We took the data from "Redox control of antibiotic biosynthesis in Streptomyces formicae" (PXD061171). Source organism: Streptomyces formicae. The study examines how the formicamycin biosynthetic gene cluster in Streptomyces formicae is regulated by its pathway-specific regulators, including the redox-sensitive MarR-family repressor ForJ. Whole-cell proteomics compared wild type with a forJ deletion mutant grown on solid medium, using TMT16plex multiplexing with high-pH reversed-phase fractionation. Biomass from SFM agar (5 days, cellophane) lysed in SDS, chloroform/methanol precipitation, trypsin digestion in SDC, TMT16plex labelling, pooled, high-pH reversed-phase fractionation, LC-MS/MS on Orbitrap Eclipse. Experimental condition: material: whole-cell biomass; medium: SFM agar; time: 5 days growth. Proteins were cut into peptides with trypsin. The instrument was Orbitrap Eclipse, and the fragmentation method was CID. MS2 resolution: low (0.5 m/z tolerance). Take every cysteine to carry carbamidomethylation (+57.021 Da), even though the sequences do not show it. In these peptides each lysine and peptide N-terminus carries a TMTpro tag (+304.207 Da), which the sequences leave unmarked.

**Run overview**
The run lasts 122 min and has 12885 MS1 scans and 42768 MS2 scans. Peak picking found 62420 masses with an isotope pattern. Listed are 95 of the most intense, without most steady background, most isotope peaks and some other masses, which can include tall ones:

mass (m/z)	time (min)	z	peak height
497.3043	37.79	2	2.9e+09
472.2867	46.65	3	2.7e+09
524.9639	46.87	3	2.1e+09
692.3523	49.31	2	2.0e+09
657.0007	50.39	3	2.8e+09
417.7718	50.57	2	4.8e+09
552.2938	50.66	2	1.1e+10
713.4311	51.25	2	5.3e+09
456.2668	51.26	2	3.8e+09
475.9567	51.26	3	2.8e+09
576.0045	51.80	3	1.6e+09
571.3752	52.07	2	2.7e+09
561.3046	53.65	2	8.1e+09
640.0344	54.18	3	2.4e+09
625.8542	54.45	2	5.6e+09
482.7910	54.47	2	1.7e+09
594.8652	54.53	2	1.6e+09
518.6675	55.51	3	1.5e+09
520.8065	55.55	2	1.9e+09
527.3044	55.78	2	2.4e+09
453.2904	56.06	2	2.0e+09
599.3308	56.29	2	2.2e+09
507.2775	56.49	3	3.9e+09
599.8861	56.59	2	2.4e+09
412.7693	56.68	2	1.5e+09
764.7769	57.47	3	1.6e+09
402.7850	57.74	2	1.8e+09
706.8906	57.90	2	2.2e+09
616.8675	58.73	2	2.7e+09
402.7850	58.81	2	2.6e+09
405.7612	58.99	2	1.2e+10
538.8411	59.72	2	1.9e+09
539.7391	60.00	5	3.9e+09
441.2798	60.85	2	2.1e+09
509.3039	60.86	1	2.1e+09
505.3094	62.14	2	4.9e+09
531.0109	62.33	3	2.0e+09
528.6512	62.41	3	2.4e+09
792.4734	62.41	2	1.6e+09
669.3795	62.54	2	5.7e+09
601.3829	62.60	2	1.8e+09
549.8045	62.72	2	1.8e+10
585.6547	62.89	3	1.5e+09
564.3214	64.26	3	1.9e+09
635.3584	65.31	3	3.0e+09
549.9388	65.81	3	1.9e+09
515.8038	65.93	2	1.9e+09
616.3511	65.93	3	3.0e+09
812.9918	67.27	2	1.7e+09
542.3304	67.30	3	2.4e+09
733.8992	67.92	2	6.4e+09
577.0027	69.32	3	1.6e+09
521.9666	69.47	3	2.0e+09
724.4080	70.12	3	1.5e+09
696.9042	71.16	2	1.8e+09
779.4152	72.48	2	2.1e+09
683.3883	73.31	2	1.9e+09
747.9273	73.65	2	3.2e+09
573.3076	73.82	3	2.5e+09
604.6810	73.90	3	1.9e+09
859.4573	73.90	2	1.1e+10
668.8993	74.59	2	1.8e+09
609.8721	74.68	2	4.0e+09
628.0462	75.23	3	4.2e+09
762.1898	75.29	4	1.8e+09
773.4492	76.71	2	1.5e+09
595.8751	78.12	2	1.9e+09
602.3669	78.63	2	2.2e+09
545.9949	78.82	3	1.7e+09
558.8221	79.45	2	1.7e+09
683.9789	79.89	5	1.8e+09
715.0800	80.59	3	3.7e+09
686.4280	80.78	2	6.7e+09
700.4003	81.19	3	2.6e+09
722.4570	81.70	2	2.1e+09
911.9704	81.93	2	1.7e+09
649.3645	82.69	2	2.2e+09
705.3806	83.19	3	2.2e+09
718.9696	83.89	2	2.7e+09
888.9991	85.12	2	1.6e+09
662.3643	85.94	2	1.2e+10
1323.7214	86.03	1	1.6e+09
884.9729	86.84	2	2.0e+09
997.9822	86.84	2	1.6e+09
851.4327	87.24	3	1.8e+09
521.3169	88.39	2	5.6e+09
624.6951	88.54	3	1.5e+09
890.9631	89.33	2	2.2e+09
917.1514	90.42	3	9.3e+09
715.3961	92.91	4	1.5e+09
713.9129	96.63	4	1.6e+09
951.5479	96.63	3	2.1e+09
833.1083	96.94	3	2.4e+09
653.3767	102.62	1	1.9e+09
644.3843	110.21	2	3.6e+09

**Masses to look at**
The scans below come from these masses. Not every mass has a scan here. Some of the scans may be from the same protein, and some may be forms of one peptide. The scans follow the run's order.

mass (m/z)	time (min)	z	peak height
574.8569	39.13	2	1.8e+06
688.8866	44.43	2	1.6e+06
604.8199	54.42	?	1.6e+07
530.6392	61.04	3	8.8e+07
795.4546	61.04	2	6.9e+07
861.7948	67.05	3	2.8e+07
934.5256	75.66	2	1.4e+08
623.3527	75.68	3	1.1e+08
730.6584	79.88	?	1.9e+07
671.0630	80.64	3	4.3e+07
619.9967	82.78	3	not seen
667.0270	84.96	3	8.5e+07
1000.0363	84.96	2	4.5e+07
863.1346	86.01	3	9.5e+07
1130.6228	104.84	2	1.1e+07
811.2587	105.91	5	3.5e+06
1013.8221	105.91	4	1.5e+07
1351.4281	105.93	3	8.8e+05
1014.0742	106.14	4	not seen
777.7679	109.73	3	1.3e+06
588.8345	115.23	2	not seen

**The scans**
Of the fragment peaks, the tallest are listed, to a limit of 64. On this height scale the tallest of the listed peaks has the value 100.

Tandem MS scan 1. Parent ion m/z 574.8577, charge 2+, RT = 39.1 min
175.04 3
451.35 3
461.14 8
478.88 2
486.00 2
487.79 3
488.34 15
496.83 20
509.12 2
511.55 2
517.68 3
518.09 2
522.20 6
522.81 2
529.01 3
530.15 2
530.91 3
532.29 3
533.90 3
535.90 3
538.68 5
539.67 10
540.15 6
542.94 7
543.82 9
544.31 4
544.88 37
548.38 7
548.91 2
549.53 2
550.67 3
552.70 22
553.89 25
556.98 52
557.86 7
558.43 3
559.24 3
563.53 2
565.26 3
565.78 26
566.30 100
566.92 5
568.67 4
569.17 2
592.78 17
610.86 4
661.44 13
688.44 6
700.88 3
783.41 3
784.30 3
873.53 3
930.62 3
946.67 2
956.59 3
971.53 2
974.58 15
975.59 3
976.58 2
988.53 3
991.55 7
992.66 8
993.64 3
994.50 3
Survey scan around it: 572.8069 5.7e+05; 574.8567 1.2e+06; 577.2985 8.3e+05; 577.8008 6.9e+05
Best candidate: RAEVLTR (0.70); RAESILR (0.15); another sequence or form (0.15)
Protein: Putative DNA-binding protein (KY5_4229c, A0A291QCM6), if the peptide is right
Assigned peaks, taking the likeliest candidate: prec-H2O²⁺ (566.30); b6 (974.58); y4 (488.34); b3 (661.44); y6 (688.44); y1 (175.04); b6 M+1 (975.59); b6-H2O (956.59); b5 (873.53); b2 (532.29)

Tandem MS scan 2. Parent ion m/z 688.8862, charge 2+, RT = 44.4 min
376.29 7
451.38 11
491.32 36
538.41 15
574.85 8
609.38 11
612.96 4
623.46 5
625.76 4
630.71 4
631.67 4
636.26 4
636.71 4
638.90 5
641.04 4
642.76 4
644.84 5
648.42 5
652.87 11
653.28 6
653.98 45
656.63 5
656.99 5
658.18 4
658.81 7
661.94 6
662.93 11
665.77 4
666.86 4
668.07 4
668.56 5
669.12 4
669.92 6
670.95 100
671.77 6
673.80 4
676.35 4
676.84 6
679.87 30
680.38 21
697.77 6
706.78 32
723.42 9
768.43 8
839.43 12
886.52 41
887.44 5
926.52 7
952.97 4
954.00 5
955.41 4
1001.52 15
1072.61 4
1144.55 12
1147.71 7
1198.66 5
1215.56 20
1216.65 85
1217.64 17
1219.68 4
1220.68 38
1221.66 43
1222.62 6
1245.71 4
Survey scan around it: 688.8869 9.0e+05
Best candidate: ADYNASK (0.99)
Protein: Dehydrogenases with different specificities (Related to short-chain alcohol dehydrogenases) (KY5_0485c, A0A291Q1V3)
Assigned peaks: y5 (886.52); b2 (491.32); prec-H2O²⁺ (679.87); y2 (538.41); y6 (1001.52); b5 (839.43); y1 (451.38); y3 (609.38); y4 (723.42); b4 (768.43); b6 (926.52); b1 (376.29); y5 M+1 (887.44); b3-H2O (636.26)

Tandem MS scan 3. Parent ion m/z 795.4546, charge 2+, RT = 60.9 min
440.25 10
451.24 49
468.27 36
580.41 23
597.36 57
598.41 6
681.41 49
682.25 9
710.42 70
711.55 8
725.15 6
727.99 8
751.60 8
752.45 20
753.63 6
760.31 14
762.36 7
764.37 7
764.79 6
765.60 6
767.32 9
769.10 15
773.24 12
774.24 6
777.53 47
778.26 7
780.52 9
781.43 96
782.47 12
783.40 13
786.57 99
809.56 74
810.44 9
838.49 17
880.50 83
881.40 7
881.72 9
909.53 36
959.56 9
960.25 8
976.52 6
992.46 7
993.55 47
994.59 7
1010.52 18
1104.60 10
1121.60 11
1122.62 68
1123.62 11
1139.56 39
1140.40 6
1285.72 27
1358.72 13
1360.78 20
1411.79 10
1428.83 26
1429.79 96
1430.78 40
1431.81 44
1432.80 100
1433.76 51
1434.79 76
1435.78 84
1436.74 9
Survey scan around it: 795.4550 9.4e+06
Best candidate: YELAGATEK (0.99)
Protein: Mycothiol-dependent maleylpyruvate isomerase metal-binding domain-containing protein (KY5_3651c, A0A291QAF0)
Assigned peaks: prec-H2O²⁺ (786.57); b4 (781.43); y6 (880.50); y5 (809.56); b3 (710.42); y8 (1122.62); b2 (597.36); y1 (451.24); y3 (681.41); y7 (993.55); b8 (1139.56); b6 (909.53); b1 (468.27); y2 (580.41); y4 (752.45); b7 (1010.52); b5 (838.49); b4 M+1 (782.47); b8-H2O (1121.60); y8 M+1 (1123.62); y8-H2O (1104.60); a1 (440.25); y5 M+1 (810.44); y3 M+1 (682.25); b3 M+1 (711.55); y6 M+1 (881.40); b4-NH3 (764.37); b7-H2O (992.46); y7 M+1 (994.59); y7-NH3 (976.52); b2 M+1 (598.41); y4 M+1 (753.63); b8 M+1 (1140.40)

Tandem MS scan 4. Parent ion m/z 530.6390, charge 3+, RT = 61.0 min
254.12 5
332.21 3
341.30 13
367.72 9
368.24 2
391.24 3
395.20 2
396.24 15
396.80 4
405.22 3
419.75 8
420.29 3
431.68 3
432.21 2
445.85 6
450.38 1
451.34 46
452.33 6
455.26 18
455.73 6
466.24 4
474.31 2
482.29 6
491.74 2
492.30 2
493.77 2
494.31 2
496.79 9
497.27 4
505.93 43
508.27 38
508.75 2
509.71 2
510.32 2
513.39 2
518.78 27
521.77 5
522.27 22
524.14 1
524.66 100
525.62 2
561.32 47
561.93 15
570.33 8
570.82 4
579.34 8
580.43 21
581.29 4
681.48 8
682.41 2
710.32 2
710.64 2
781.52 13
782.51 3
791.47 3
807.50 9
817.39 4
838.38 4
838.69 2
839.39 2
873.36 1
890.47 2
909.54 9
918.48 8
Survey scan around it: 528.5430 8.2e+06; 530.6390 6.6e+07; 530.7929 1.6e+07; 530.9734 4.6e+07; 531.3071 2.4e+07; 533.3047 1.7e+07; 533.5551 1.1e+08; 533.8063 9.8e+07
The same neutral mass as scan 3, at another charge and at about the same time. Recurring here: that scan's b4, b6, y1, y2 and y3.
Best candidate: YELAGATEK (0.99)
Protein: Mycothiol-dependent maleylpyruvate isomerase metal-binding domain-containing protein (KY5_3651c, A0A291QAF0)
Assigned peaks: prec-H2O³⁺ (524.66); b8-H2O²⁺ (561.32); y1 (451.34); b7²⁺ (505.93); y2 (580.43); b6²⁺ (455.26); y8²⁺ (561.93); y5-H2O²⁺ (396.24); b4 (781.52); y3²⁺ (341.30); y4-H2O²⁺ (367.72); b7-H2O²⁺ (496.79); b6 (909.54); b2-H2O (579.34); y3 (681.48); b8²⁺ (570.33); b5²⁺ (419.75); y1 M+1 (452.33); y2 M+1 (581.29); y5²⁺ (405.22); b4²⁺ (391.24); b4 M+1 (782.51); y5-H2O (791.47)

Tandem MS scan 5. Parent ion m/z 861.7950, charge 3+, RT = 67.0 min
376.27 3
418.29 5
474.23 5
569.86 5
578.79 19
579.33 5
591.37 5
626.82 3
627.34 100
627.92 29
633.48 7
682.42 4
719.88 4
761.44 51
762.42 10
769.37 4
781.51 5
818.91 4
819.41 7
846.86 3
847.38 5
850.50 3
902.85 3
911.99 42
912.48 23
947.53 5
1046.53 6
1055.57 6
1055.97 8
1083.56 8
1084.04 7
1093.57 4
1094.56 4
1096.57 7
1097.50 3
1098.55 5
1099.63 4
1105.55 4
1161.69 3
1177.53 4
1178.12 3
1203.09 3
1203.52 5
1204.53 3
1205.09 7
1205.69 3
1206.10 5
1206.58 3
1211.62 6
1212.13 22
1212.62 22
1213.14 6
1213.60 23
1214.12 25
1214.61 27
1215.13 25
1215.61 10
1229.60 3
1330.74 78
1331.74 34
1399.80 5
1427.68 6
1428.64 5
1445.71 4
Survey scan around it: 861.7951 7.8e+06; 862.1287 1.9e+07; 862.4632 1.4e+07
Best candidate: LTYVSNRDGQVVADGTEVISR (0.99)
Protein: Malonyl CoA-acyl carrier protein transacylase (KY5_2465, A0A291Q7L2)
Assigned peaks: b8²⁺ (627.34); y13 (1330.74); y7 (761.44); b14²⁺ (911.99); y13 M+1 (1331.74); y7 M+1 (762.42); y20²⁺ (1083.56); y10 (1046.53); b17²⁺ (1055.57); b7²⁺ (569.86); b1 (418.29); b4 (781.51); y9 (947.53); y14 (1445.71); b3 (682.42); b10²⁺ (719.88); b5-H2O (850.50); b19²⁺ (1161.69)

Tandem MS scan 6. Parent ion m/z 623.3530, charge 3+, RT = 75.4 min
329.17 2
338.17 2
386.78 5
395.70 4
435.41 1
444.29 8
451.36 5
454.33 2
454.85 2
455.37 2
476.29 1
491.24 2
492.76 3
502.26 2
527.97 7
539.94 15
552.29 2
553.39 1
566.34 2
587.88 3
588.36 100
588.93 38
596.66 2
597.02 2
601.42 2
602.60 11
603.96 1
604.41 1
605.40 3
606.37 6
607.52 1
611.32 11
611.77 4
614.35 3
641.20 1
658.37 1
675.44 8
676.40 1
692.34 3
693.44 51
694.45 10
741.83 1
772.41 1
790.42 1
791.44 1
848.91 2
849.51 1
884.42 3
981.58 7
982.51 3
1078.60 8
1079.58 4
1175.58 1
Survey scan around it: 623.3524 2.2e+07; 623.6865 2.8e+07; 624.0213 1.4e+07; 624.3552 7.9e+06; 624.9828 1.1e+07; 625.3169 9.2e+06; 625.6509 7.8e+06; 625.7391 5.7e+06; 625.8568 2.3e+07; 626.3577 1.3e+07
Best candidate: SITSPPPPEALDALR (0.90)
Protein: Transcriptional regulator, AraC family (KY5_2932, A0A291Q826)
Assigned peaks: y11²⁺ (588.36); b4 (693.44); y10²⁺ (539.94); b4 M+1 (694.45); y10 (1078.60); b4-H2O (675.44); y9 (981.58); b3 (606.37); y10 M+1 (1079.58); b7²⁺ (492.76); y9 M+1 (982.51); y8 (884.42); y9²⁺ (491.24); b9-H2O²⁺ (597.02); b3 M+1 (607.52); b4-H2O M+1 (676.40)

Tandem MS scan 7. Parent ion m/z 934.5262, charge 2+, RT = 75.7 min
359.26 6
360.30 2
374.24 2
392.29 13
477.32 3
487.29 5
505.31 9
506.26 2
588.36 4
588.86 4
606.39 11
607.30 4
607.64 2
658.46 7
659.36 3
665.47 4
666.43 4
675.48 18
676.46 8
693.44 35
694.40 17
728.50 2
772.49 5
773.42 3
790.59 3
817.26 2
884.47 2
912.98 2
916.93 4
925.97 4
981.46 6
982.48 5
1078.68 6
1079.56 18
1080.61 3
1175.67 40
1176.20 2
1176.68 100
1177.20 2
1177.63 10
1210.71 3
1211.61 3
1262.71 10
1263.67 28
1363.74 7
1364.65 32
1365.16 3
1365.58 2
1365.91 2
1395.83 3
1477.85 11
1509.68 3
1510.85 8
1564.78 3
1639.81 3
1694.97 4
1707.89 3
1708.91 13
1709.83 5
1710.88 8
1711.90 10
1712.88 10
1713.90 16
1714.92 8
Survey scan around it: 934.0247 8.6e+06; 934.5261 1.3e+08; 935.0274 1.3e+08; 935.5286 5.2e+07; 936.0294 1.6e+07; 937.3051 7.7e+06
Same neutral mass as scan 6, at another charge and at about the same time. Shared peaks include that scan's b3, b4, y8, y9 and y10.
Best candidate: SITSPPPPEALDALR (0.99)
Protein: Transcriptional regulator, AraC family (KY5_2932, A0A291Q826)
Assigned peaks: y11 (1175.67); b4 (693.44); b10-H2O (1263.67); b4-H2O (675.48); b4 M+1 (694.40); b1 (392.29); b3 (606.39); y12 (1262.71); b2 (505.31); b4-H2O M+1 (676.46); y13 (1363.74); y6 (658.46); y9 (981.46); y10 (1078.68); y3 (359.26); b2-H2O (487.29); b5-H2O (772.49); a4 (665.47); b3 M+1 (607.30); y6 M+1 (659.36); a2 (477.32); b9 (1210.71); b5 (790.59); y8 (884.47); b2 M+1 (506.26)

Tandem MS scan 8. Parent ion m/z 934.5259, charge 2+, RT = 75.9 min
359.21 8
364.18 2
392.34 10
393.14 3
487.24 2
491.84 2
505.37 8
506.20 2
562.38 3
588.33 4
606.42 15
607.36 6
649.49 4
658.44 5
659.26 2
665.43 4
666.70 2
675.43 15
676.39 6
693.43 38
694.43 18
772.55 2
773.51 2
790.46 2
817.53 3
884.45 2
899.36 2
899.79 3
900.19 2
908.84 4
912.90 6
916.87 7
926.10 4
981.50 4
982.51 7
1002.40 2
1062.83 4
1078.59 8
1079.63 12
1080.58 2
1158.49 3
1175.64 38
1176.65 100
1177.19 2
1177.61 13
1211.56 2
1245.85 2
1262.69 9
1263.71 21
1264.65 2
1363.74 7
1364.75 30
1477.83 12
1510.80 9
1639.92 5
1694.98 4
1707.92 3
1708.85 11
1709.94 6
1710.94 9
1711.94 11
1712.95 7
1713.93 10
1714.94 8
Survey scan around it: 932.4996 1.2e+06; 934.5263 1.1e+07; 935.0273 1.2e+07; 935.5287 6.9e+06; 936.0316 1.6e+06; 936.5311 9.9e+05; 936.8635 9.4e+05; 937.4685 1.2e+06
The same neutral mass as scan 6, in a different charge state. Recurring here: scan 6's b3, b4, y8, y9 and y10.
Best candidate: SITSPPPPEALDALR (0.99)
Protein: Transcriptional regulator, AraC family (KY5_2932, A0A291Q826)
Assigned peaks: b4 (693.43); y11 (1175.64); b10-H2O (1263.71); b4 M+1 (694.43); b3 (606.42); b4-H2O (675.43); b1 (392.34); y12 (1262.69); b2 (505.37); y10 (1078.59); y3 (359.21); y13 (1363.74); b3 M+1 (607.36); y6 (658.44); a4 (665.43); y9 (981.50); b10-H2O M+1 (1264.65); y6 M+1 (659.26); a1 (364.18); y8 (884.45); b5-H2O (772.55); b2 M+1 (506.20); b2-H2O (487.24); b5 (790.46)

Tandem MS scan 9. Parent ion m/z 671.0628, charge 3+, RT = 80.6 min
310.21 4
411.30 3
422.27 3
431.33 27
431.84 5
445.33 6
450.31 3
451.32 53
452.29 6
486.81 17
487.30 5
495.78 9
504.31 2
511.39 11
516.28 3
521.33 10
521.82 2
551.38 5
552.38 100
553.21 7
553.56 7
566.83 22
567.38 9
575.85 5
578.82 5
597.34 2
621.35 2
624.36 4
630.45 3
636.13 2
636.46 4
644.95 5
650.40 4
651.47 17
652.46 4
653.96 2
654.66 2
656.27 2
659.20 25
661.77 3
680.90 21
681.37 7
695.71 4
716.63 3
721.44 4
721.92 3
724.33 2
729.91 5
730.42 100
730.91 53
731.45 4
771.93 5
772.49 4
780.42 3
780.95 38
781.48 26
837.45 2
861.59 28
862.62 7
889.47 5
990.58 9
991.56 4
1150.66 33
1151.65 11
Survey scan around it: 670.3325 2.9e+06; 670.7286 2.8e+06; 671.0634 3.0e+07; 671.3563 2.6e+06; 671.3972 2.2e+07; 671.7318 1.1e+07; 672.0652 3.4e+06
Best candidate: LATIDATCPLVTK (0.99)
Protein: 4-hydroxy-3-methylbut-2-enyl diphosphate reductase (ispH, A0A291QFA2)
Assigned peaks: y2 (552.38); b11²⁺ (730.42); y1 (451.32); b12²⁺ (780.95); b8 (1150.66); y5 (861.59); y5²⁺ (431.33); b8-H2O²⁺ (566.83); b10²⁺ (680.90); b7-H2O²⁺ (486.81); y3 (651.47); b8 M+1 (1151.65); y6²⁺ (511.39); b7 (990.58); b7²⁺ (495.78); y5 M+1 (862.62); y2 M+1 (553.21); b6²⁺ (445.33); y1 M+1 (452.29); b6 (889.47); b8²⁺ (575.85); b9²⁺ (624.36); y3 M+1 (652.46); b7 M+1 (991.56); y8²⁺ (597.34)

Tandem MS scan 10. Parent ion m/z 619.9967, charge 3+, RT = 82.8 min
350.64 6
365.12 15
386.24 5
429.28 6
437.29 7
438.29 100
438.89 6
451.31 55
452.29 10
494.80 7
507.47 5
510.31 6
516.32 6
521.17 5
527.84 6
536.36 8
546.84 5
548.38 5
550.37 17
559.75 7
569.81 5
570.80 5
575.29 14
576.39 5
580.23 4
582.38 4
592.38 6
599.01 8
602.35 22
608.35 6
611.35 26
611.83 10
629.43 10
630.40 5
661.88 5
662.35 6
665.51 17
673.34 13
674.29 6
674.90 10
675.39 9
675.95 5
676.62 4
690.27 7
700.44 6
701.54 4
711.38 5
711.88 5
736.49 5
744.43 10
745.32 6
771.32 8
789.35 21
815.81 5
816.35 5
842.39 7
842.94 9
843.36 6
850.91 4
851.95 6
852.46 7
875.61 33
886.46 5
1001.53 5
Best candidate: GPGIAADDLAHVFDR (0.99)
Protein: histidine kinase (KY5_7482, A0A291QKZ9)
Assigned peaks: b4-H2O (611.35); y5 (673.34); b4 (629.43); y6 (744.43); y4 (536.36); y3 (437.29); y5 M+1 (674.29); b3 (516.32); y6 M+1 (745.32); y7²⁺ (429.28); b12²⁺ (711.38); b11²⁺ (661.88); b4 M+1 (630.40); b7 (886.46); b8 (1001.53)

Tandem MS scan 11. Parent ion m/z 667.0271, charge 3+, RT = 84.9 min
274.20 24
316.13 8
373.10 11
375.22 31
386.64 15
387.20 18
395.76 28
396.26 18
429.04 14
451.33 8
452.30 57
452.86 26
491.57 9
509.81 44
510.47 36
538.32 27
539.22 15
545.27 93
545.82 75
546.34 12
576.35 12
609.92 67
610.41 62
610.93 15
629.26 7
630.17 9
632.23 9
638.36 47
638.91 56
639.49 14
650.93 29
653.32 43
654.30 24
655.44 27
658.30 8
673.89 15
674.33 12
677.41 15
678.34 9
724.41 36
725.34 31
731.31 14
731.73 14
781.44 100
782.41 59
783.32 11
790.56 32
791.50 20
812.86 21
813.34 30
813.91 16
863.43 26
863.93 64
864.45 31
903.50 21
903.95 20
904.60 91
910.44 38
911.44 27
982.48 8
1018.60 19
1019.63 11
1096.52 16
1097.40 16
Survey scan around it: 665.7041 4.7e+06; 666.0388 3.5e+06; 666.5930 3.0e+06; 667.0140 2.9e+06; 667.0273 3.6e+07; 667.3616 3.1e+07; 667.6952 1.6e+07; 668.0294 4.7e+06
Best candidate: SALTLLDAEGADYTVR (0.99)
Protein: Arsenate reductase (KY5_2204, A0A291Q6I9)
Assigned peaks: y7 (781.44); b8²⁺ (545.27); b9²⁺ (609.92); b14²⁺ (863.93); y7 M+1 (782.41); b10²⁺ (638.36); y5 (653.32); y8 (910.44); y6 (724.41); b5 (790.56); y3 (375.22); b13²⁺ (813.34); y4 (538.32); y8 M+1 (911.44); y5 M+1 (654.30); y2 (274.20); b6 (903.50); b15-H2O²⁺ (903.95); b5 M+1 (791.50); b7 (1018.60); y10 (1096.52); b11²⁺ (673.89); b4 (677.41); b12²⁺ (731.73); b3 (576.35); b7 M+1 (1019.63); y9²⁺ (491.57); b10-H2O²⁺ (629.26)

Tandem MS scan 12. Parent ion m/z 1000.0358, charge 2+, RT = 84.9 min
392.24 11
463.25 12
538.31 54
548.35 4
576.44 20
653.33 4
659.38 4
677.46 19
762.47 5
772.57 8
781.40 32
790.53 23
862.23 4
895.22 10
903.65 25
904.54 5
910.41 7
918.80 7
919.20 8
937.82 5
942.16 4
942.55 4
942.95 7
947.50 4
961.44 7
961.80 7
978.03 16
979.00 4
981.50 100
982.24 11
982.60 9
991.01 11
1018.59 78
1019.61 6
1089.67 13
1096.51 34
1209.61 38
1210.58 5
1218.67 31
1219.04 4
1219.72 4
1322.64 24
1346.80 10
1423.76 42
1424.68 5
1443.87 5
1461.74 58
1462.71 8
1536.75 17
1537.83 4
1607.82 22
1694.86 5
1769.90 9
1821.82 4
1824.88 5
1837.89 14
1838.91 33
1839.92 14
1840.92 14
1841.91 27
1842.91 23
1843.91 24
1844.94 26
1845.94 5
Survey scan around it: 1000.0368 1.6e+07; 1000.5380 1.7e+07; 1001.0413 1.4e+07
The same neutral mass as scan 11, at another charge and at about the same time. Recurring here: that scan's b5, b6, b7, y4, y5, y7, y8 and y10.
Best candidate: SALTLLDAEGADYTVR (0.99)
Protein: Arsenate reductase (KY5_2204, A0A291Q6I9)
Assigned peaks: y9 (981.50); b7 (1018.59); b12 (1461.74); y4 (538.31); y13 (1423.76); y11 (1209.61); y10 (1096.51); y7 (781.40); b9 (1218.67); b6 (903.65); y12 (1322.64); b5 (790.53); y15 (1607.82); b3 (576.44); b4 (677.46); y14 (1536.75); b8 (1089.67); b2 (463.25); prec-H2O²⁺ (991.01); b1 (392.24); b11 (1346.80); b12 M+1 (1462.71); b5-H2O (772.57); y8 (910.41); b7 M+1 (1019.61); b15 (1824.88); b6 M+1 (904.54); a5 (762.47); y13 M+1 (1424.68); y11 M+1 (1210.58); b12-H2O (1443.87); b4-H2O (659.38); y5 (653.33); a3 (548.35); y14 M+1 (1537.83)

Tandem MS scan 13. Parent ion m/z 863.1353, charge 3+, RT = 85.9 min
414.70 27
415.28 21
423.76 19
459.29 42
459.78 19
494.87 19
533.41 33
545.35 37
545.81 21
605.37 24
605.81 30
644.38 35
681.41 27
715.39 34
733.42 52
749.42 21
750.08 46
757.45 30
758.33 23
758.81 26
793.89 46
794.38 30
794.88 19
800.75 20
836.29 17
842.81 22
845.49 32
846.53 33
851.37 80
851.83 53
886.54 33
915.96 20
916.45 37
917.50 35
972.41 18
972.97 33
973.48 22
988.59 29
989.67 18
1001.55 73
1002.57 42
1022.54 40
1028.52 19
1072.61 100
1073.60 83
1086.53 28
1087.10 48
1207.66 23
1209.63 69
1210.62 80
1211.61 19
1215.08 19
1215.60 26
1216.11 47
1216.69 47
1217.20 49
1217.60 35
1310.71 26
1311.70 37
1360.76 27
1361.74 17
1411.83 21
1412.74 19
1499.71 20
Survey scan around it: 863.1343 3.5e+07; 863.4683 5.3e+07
Best candidate: IDVTIAATSTTHADEIVEQLR (0.99)
Protein: NADP-dependent malic enzyme (KY5_3108c, A0A291Q9D1)
Assigned peaks: y9 (1072.61); y9 M+1 (1073.60); b14²⁺ (851.37); y8 (1001.55); y10 (1209.63); b4 (733.42); b13²⁺ (793.89); y13²⁺ (750.08); y8 M+1 (1002.57); b17²⁺ (1022.54); b15²⁺ (916.45); y4 (545.35); y5 (644.38); b2 (533.41); b16²⁺ (972.97); y7 (886.54); b5 (846.53); y6 (757.45); y10²⁺ (605.81); b7 (988.59); b18²⁺ (1086.53); b11-H2O (1360.76); y11 (1310.71); b12²⁺ (758.81); y12 (1411.83); b12-H2O²⁺ (749.42); y14²⁺ (800.75); y12 M+1 (1412.74); b5²⁺ (423.76); y19²⁺ (1028.52); b7 M+1 (989.67); b11-H2O M+1 (1361.74); y15²⁺ (836.29)

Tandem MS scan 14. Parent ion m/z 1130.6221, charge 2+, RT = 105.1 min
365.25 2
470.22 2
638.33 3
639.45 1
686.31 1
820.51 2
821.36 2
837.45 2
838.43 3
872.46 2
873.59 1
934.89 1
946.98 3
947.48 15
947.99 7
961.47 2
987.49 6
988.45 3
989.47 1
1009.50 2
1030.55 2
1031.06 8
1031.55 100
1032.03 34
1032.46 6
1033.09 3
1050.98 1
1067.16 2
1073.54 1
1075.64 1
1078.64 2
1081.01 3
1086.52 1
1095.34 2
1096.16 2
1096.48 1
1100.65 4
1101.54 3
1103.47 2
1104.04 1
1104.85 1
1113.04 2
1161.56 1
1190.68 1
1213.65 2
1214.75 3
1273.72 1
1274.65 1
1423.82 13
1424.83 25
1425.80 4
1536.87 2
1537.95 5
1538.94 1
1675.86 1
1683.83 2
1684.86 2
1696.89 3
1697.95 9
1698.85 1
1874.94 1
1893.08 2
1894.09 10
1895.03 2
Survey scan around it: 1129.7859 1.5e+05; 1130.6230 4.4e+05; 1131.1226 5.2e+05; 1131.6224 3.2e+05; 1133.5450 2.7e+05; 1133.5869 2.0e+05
Best candidate: none found

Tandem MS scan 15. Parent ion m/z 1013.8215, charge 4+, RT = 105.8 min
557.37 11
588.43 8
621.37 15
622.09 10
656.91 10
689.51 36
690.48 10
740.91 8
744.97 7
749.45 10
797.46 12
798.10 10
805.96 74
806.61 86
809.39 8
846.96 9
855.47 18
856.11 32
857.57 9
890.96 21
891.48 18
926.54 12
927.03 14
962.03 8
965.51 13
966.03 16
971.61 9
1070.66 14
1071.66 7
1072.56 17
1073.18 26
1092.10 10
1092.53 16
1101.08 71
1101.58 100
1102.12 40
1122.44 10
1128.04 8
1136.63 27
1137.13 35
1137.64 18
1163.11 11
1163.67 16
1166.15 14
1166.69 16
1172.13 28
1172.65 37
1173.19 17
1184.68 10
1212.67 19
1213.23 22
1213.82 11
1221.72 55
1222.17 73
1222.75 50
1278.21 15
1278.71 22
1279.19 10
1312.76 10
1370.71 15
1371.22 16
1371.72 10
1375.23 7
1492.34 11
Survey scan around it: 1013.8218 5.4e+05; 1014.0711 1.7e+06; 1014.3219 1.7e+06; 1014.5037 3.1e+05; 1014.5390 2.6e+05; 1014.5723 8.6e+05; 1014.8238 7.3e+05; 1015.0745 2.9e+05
Best candidate: LGLTPANVNGAGQIVAAGTLEQLAALAEDKPEGVR (0.99)
Protein: Malonyl CoA-acyl carrier protein transacylase (KY5_2465, A0A291Q7L2)
Assigned peaks: y18²⁺ (1101.58); b14²⁺ (805.96); y21²⁺ (1222.17); b4 (689.51); y20²⁺ (1172.13); y19²⁺ (1136.63); y22²⁺ (1278.71); y34³⁺ or y21-H2O²⁺ (1212.67); y17²⁺ (1072.56); y24²⁺ (1371.22); b9-H2O (1166.69); b8 (1070.66); b17²⁺ (927.03); y15²⁺ (965.51); y5 (557.37); b4 M+1 (690.48); b9 (1184.68); b11 (1312.76); b6 (857.57); b7 (971.61); b3 (588.43); b8 M+1 (1071.66); y11²⁺ (744.97); b26²⁺ (1375.23)

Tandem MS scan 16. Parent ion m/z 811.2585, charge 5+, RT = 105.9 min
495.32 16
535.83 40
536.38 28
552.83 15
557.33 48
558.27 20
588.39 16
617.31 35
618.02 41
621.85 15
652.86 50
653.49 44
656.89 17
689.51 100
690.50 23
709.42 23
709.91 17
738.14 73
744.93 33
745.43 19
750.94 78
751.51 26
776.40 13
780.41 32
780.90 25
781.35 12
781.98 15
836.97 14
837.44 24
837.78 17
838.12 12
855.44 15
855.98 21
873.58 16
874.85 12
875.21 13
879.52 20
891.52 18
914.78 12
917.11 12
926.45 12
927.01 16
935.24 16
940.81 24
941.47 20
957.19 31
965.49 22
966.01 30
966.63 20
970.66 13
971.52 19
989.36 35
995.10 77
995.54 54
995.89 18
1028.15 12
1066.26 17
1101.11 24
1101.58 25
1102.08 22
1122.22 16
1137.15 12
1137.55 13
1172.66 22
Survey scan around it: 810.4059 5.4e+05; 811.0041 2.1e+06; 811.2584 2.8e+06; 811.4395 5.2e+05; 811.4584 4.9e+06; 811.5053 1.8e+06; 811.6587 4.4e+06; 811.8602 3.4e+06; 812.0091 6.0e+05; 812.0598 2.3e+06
The same neutral mass as scan 15, at another charge and at about the same time. Shared peaks include scan 15's b3, b4, y5, y11²⁺ and y18²⁺.
Best candidate: LGLTPANVNGAGQIVAAGTLEQLAALAEDKPEGVR (0.99)
Protein: Malonyl CoA-acyl carrier protein transacylase (KY5_2465, A0A291Q7L2)
Assigned peaks: b4 (689.51); y27³⁺ (995.10); y9²⁺ (652.86); y5 (557.33); y8²⁺ (617.31); y11²⁺ (744.93); y12²⁺ (780.41); y26³⁺ (957.19); y18²⁺ (1101.11); b4 M+1 (690.50); y5 M+1 (558.27); b7 or y6-H2O (971.52); b3 (588.39)

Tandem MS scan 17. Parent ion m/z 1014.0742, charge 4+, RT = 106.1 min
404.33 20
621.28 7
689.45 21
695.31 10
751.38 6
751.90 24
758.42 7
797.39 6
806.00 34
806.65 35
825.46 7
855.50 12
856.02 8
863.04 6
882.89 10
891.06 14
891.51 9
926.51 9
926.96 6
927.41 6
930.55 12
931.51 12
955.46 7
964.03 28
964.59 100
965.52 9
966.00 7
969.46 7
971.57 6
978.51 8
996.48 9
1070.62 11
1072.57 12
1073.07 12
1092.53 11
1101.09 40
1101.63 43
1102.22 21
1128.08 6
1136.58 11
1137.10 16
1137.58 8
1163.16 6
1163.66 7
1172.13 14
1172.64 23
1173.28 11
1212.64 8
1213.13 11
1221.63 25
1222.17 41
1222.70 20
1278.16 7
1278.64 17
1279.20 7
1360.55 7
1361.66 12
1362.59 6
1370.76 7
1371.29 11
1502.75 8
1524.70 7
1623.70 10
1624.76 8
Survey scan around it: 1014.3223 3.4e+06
Best candidate: LGLTPANVNGAGQIVAAGTLEQLAALAEDKPEGVR as its M+1 isotope (0.90)
Protein: Malonyl CoA-acyl carrier protein transacylase (KY5_2465, A0A291Q7L2)
Assigned peaks: y21²⁺ (1222.17); y18²⁺ (1101.09); b14²⁺ (806.00); y20²⁺ (1172.64); b4 (689.45); y22²⁺ (1278.64); y19²⁺ (1137.10); b16²⁺ (891.06); y17²⁺ (1073.07); b8 (1070.62); b19-H2O²⁺ (996.48); b17²⁺ (926.51); y34³⁺ or y21-H2O²⁺ (1212.64); y24²⁺ (1370.76); y20-H2O²⁺ (1163.16)

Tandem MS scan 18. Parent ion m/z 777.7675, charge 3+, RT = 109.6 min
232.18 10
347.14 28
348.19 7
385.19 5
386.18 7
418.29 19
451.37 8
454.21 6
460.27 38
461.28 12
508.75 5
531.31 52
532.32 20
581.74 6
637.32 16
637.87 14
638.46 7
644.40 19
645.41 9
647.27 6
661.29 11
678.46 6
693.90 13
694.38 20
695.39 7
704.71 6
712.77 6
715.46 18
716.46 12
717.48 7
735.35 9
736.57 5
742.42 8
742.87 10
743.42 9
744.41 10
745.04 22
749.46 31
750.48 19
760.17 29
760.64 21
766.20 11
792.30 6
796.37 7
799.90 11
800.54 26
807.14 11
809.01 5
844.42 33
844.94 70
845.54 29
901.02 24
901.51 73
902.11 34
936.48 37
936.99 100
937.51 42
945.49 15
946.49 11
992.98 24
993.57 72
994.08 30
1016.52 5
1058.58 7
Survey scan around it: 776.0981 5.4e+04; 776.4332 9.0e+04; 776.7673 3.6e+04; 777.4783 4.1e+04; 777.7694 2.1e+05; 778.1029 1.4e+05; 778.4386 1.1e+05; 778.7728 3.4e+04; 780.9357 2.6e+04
Best candidate: LPYAPGLADALTEALALDGR (0.99)
Protein: Putative methyltransferase (KY5_5899c, A0A291QHC0)
Assigned peaks: b16²⁺ (936.99); b15²⁺ (901.51); b14²⁺ (844.94); y5 (531.31); y4 (460.27); y8 (844.42); b4 (749.46); y3 (347.14); b17²⁺ (992.98); b11²⁺ (694.38); y5 M+1 (532.32); b4 M+1 (750.48); b1 (418.29); y6 (644.40); y7 (715.46); b10²⁺ (637.32); y9 (945.49); y4 M+1 (461.28); y9 M+1 (946.49); b12²⁺ (744.41); y2 (232.18); y6 M+1 (645.41); y15²⁺ (743.42); y10 (1058.58); b3 (678.46); b13²⁺ (809.01); b7 (1016.52)

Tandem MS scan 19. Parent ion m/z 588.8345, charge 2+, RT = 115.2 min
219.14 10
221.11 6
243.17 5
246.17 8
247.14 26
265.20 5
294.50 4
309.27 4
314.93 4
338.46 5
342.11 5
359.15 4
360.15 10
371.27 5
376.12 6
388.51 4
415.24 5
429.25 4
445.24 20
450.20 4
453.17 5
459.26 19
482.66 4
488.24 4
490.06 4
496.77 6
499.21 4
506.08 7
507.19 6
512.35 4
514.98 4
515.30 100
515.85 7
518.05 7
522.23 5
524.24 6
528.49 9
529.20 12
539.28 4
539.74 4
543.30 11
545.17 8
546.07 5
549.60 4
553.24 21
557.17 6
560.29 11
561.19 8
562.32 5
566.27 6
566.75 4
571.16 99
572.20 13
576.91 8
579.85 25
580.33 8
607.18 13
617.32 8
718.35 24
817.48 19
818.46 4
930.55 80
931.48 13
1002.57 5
Best candidate: unassigned

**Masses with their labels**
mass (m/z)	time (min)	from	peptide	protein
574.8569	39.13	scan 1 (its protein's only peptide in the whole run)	RAEVLTR (uncertain)	Putative DNA-binding protein (A0A291QCM6), if the peptide is right (rests on one peptide)
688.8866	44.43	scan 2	ADYNASK	Dehydrogenases with different specificities (Related to short-chain alcohol dehydrogenases) (A0A291Q1V3)
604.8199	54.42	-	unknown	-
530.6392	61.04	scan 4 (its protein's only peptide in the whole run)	YELAGATEK	Mycothiol-dependent maleylpyruvate isomerase metal-binding domain-containing protein (A0A291QAF0) (rests on one peptide)
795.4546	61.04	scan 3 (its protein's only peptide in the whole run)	YELAGATEK	Mycothiol-dependent maleylpyruvate isomerase metal-binding domain-containing protein (A0A291QAF0) (rests on one peptide)
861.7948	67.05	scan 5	LTYVSNRDGQVVADGTEVISR	Malonyl CoA-acyl carrier protein transacylase (A0A291Q7L2)
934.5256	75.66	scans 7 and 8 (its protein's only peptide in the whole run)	SITSPPPPEALDALR	Transcriptional regulator, AraC family (A0A291Q826) (rests on one peptide)
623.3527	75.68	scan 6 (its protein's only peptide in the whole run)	SITSPPPPEALDALR	Transcriptional regulator, AraC family (A0A291Q826) (rests on one peptide)
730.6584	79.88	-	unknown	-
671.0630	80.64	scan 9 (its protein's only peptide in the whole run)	LATIDATCPLVTK	ispH (rests on one peptide)
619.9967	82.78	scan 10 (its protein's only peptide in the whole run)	GPGIAADDLAHVFDR	histidine kinase (A0A291QKZ9) (rests on one peptide)
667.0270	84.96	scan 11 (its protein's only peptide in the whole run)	SALTLLDAEGADYTVR	Arsenate reductase (A0A291Q6I9) (rests on one peptide)
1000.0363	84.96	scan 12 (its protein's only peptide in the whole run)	SALTLLDAEGADYTVR	Arsenate reductase (A0A291Q6I9) (rests on one peptide)
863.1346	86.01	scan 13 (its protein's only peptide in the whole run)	IDVTIAATSTTHADEIVEQLR	NADP-dependent malic enzyme (A0A291Q9D1) (rests on one peptide)
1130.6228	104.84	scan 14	unknown	-
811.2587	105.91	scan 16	LGLTPANVNGAGQIVAAGTLEQLAALAEDKPEGVR	Malonyl CoA-acyl carrier protein transacylase (A0A291Q7L2)
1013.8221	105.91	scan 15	LGLTPANVNGAGQIVAAGTLEQLAALAEDKPEGVR	Malonyl CoA-acyl carrier protein transacylase (A0A291Q7L2)
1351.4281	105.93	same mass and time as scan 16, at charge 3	LGLTPANVNGAGQIVAAGTLEQLAALAEDKPEGVR	Malonyl CoA-acyl carrier protein transacylase (A0A291Q7L2)
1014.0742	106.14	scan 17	LGLTPANVNGAGQIVAAGTLEQLAALAEDKPEGVR as its M+1 isotope	Malonyl CoA-acyl carrier protein transacylase (A0A291Q7L2)
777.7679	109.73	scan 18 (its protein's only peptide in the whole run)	LPYAPGLADALTEALALDGR	Putative methyltransferase (A0A291QHC0) (rests on one peptide)
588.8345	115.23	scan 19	unknown	-

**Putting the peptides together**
- Scans 5, 15, 16 and 17: 2 peptides of Malonyl CoA-acyl carrier protein transacylase (KY5_2465, A0A291Q7L2). These scans cover residues 144-178 and 215-235 of its 303 residues.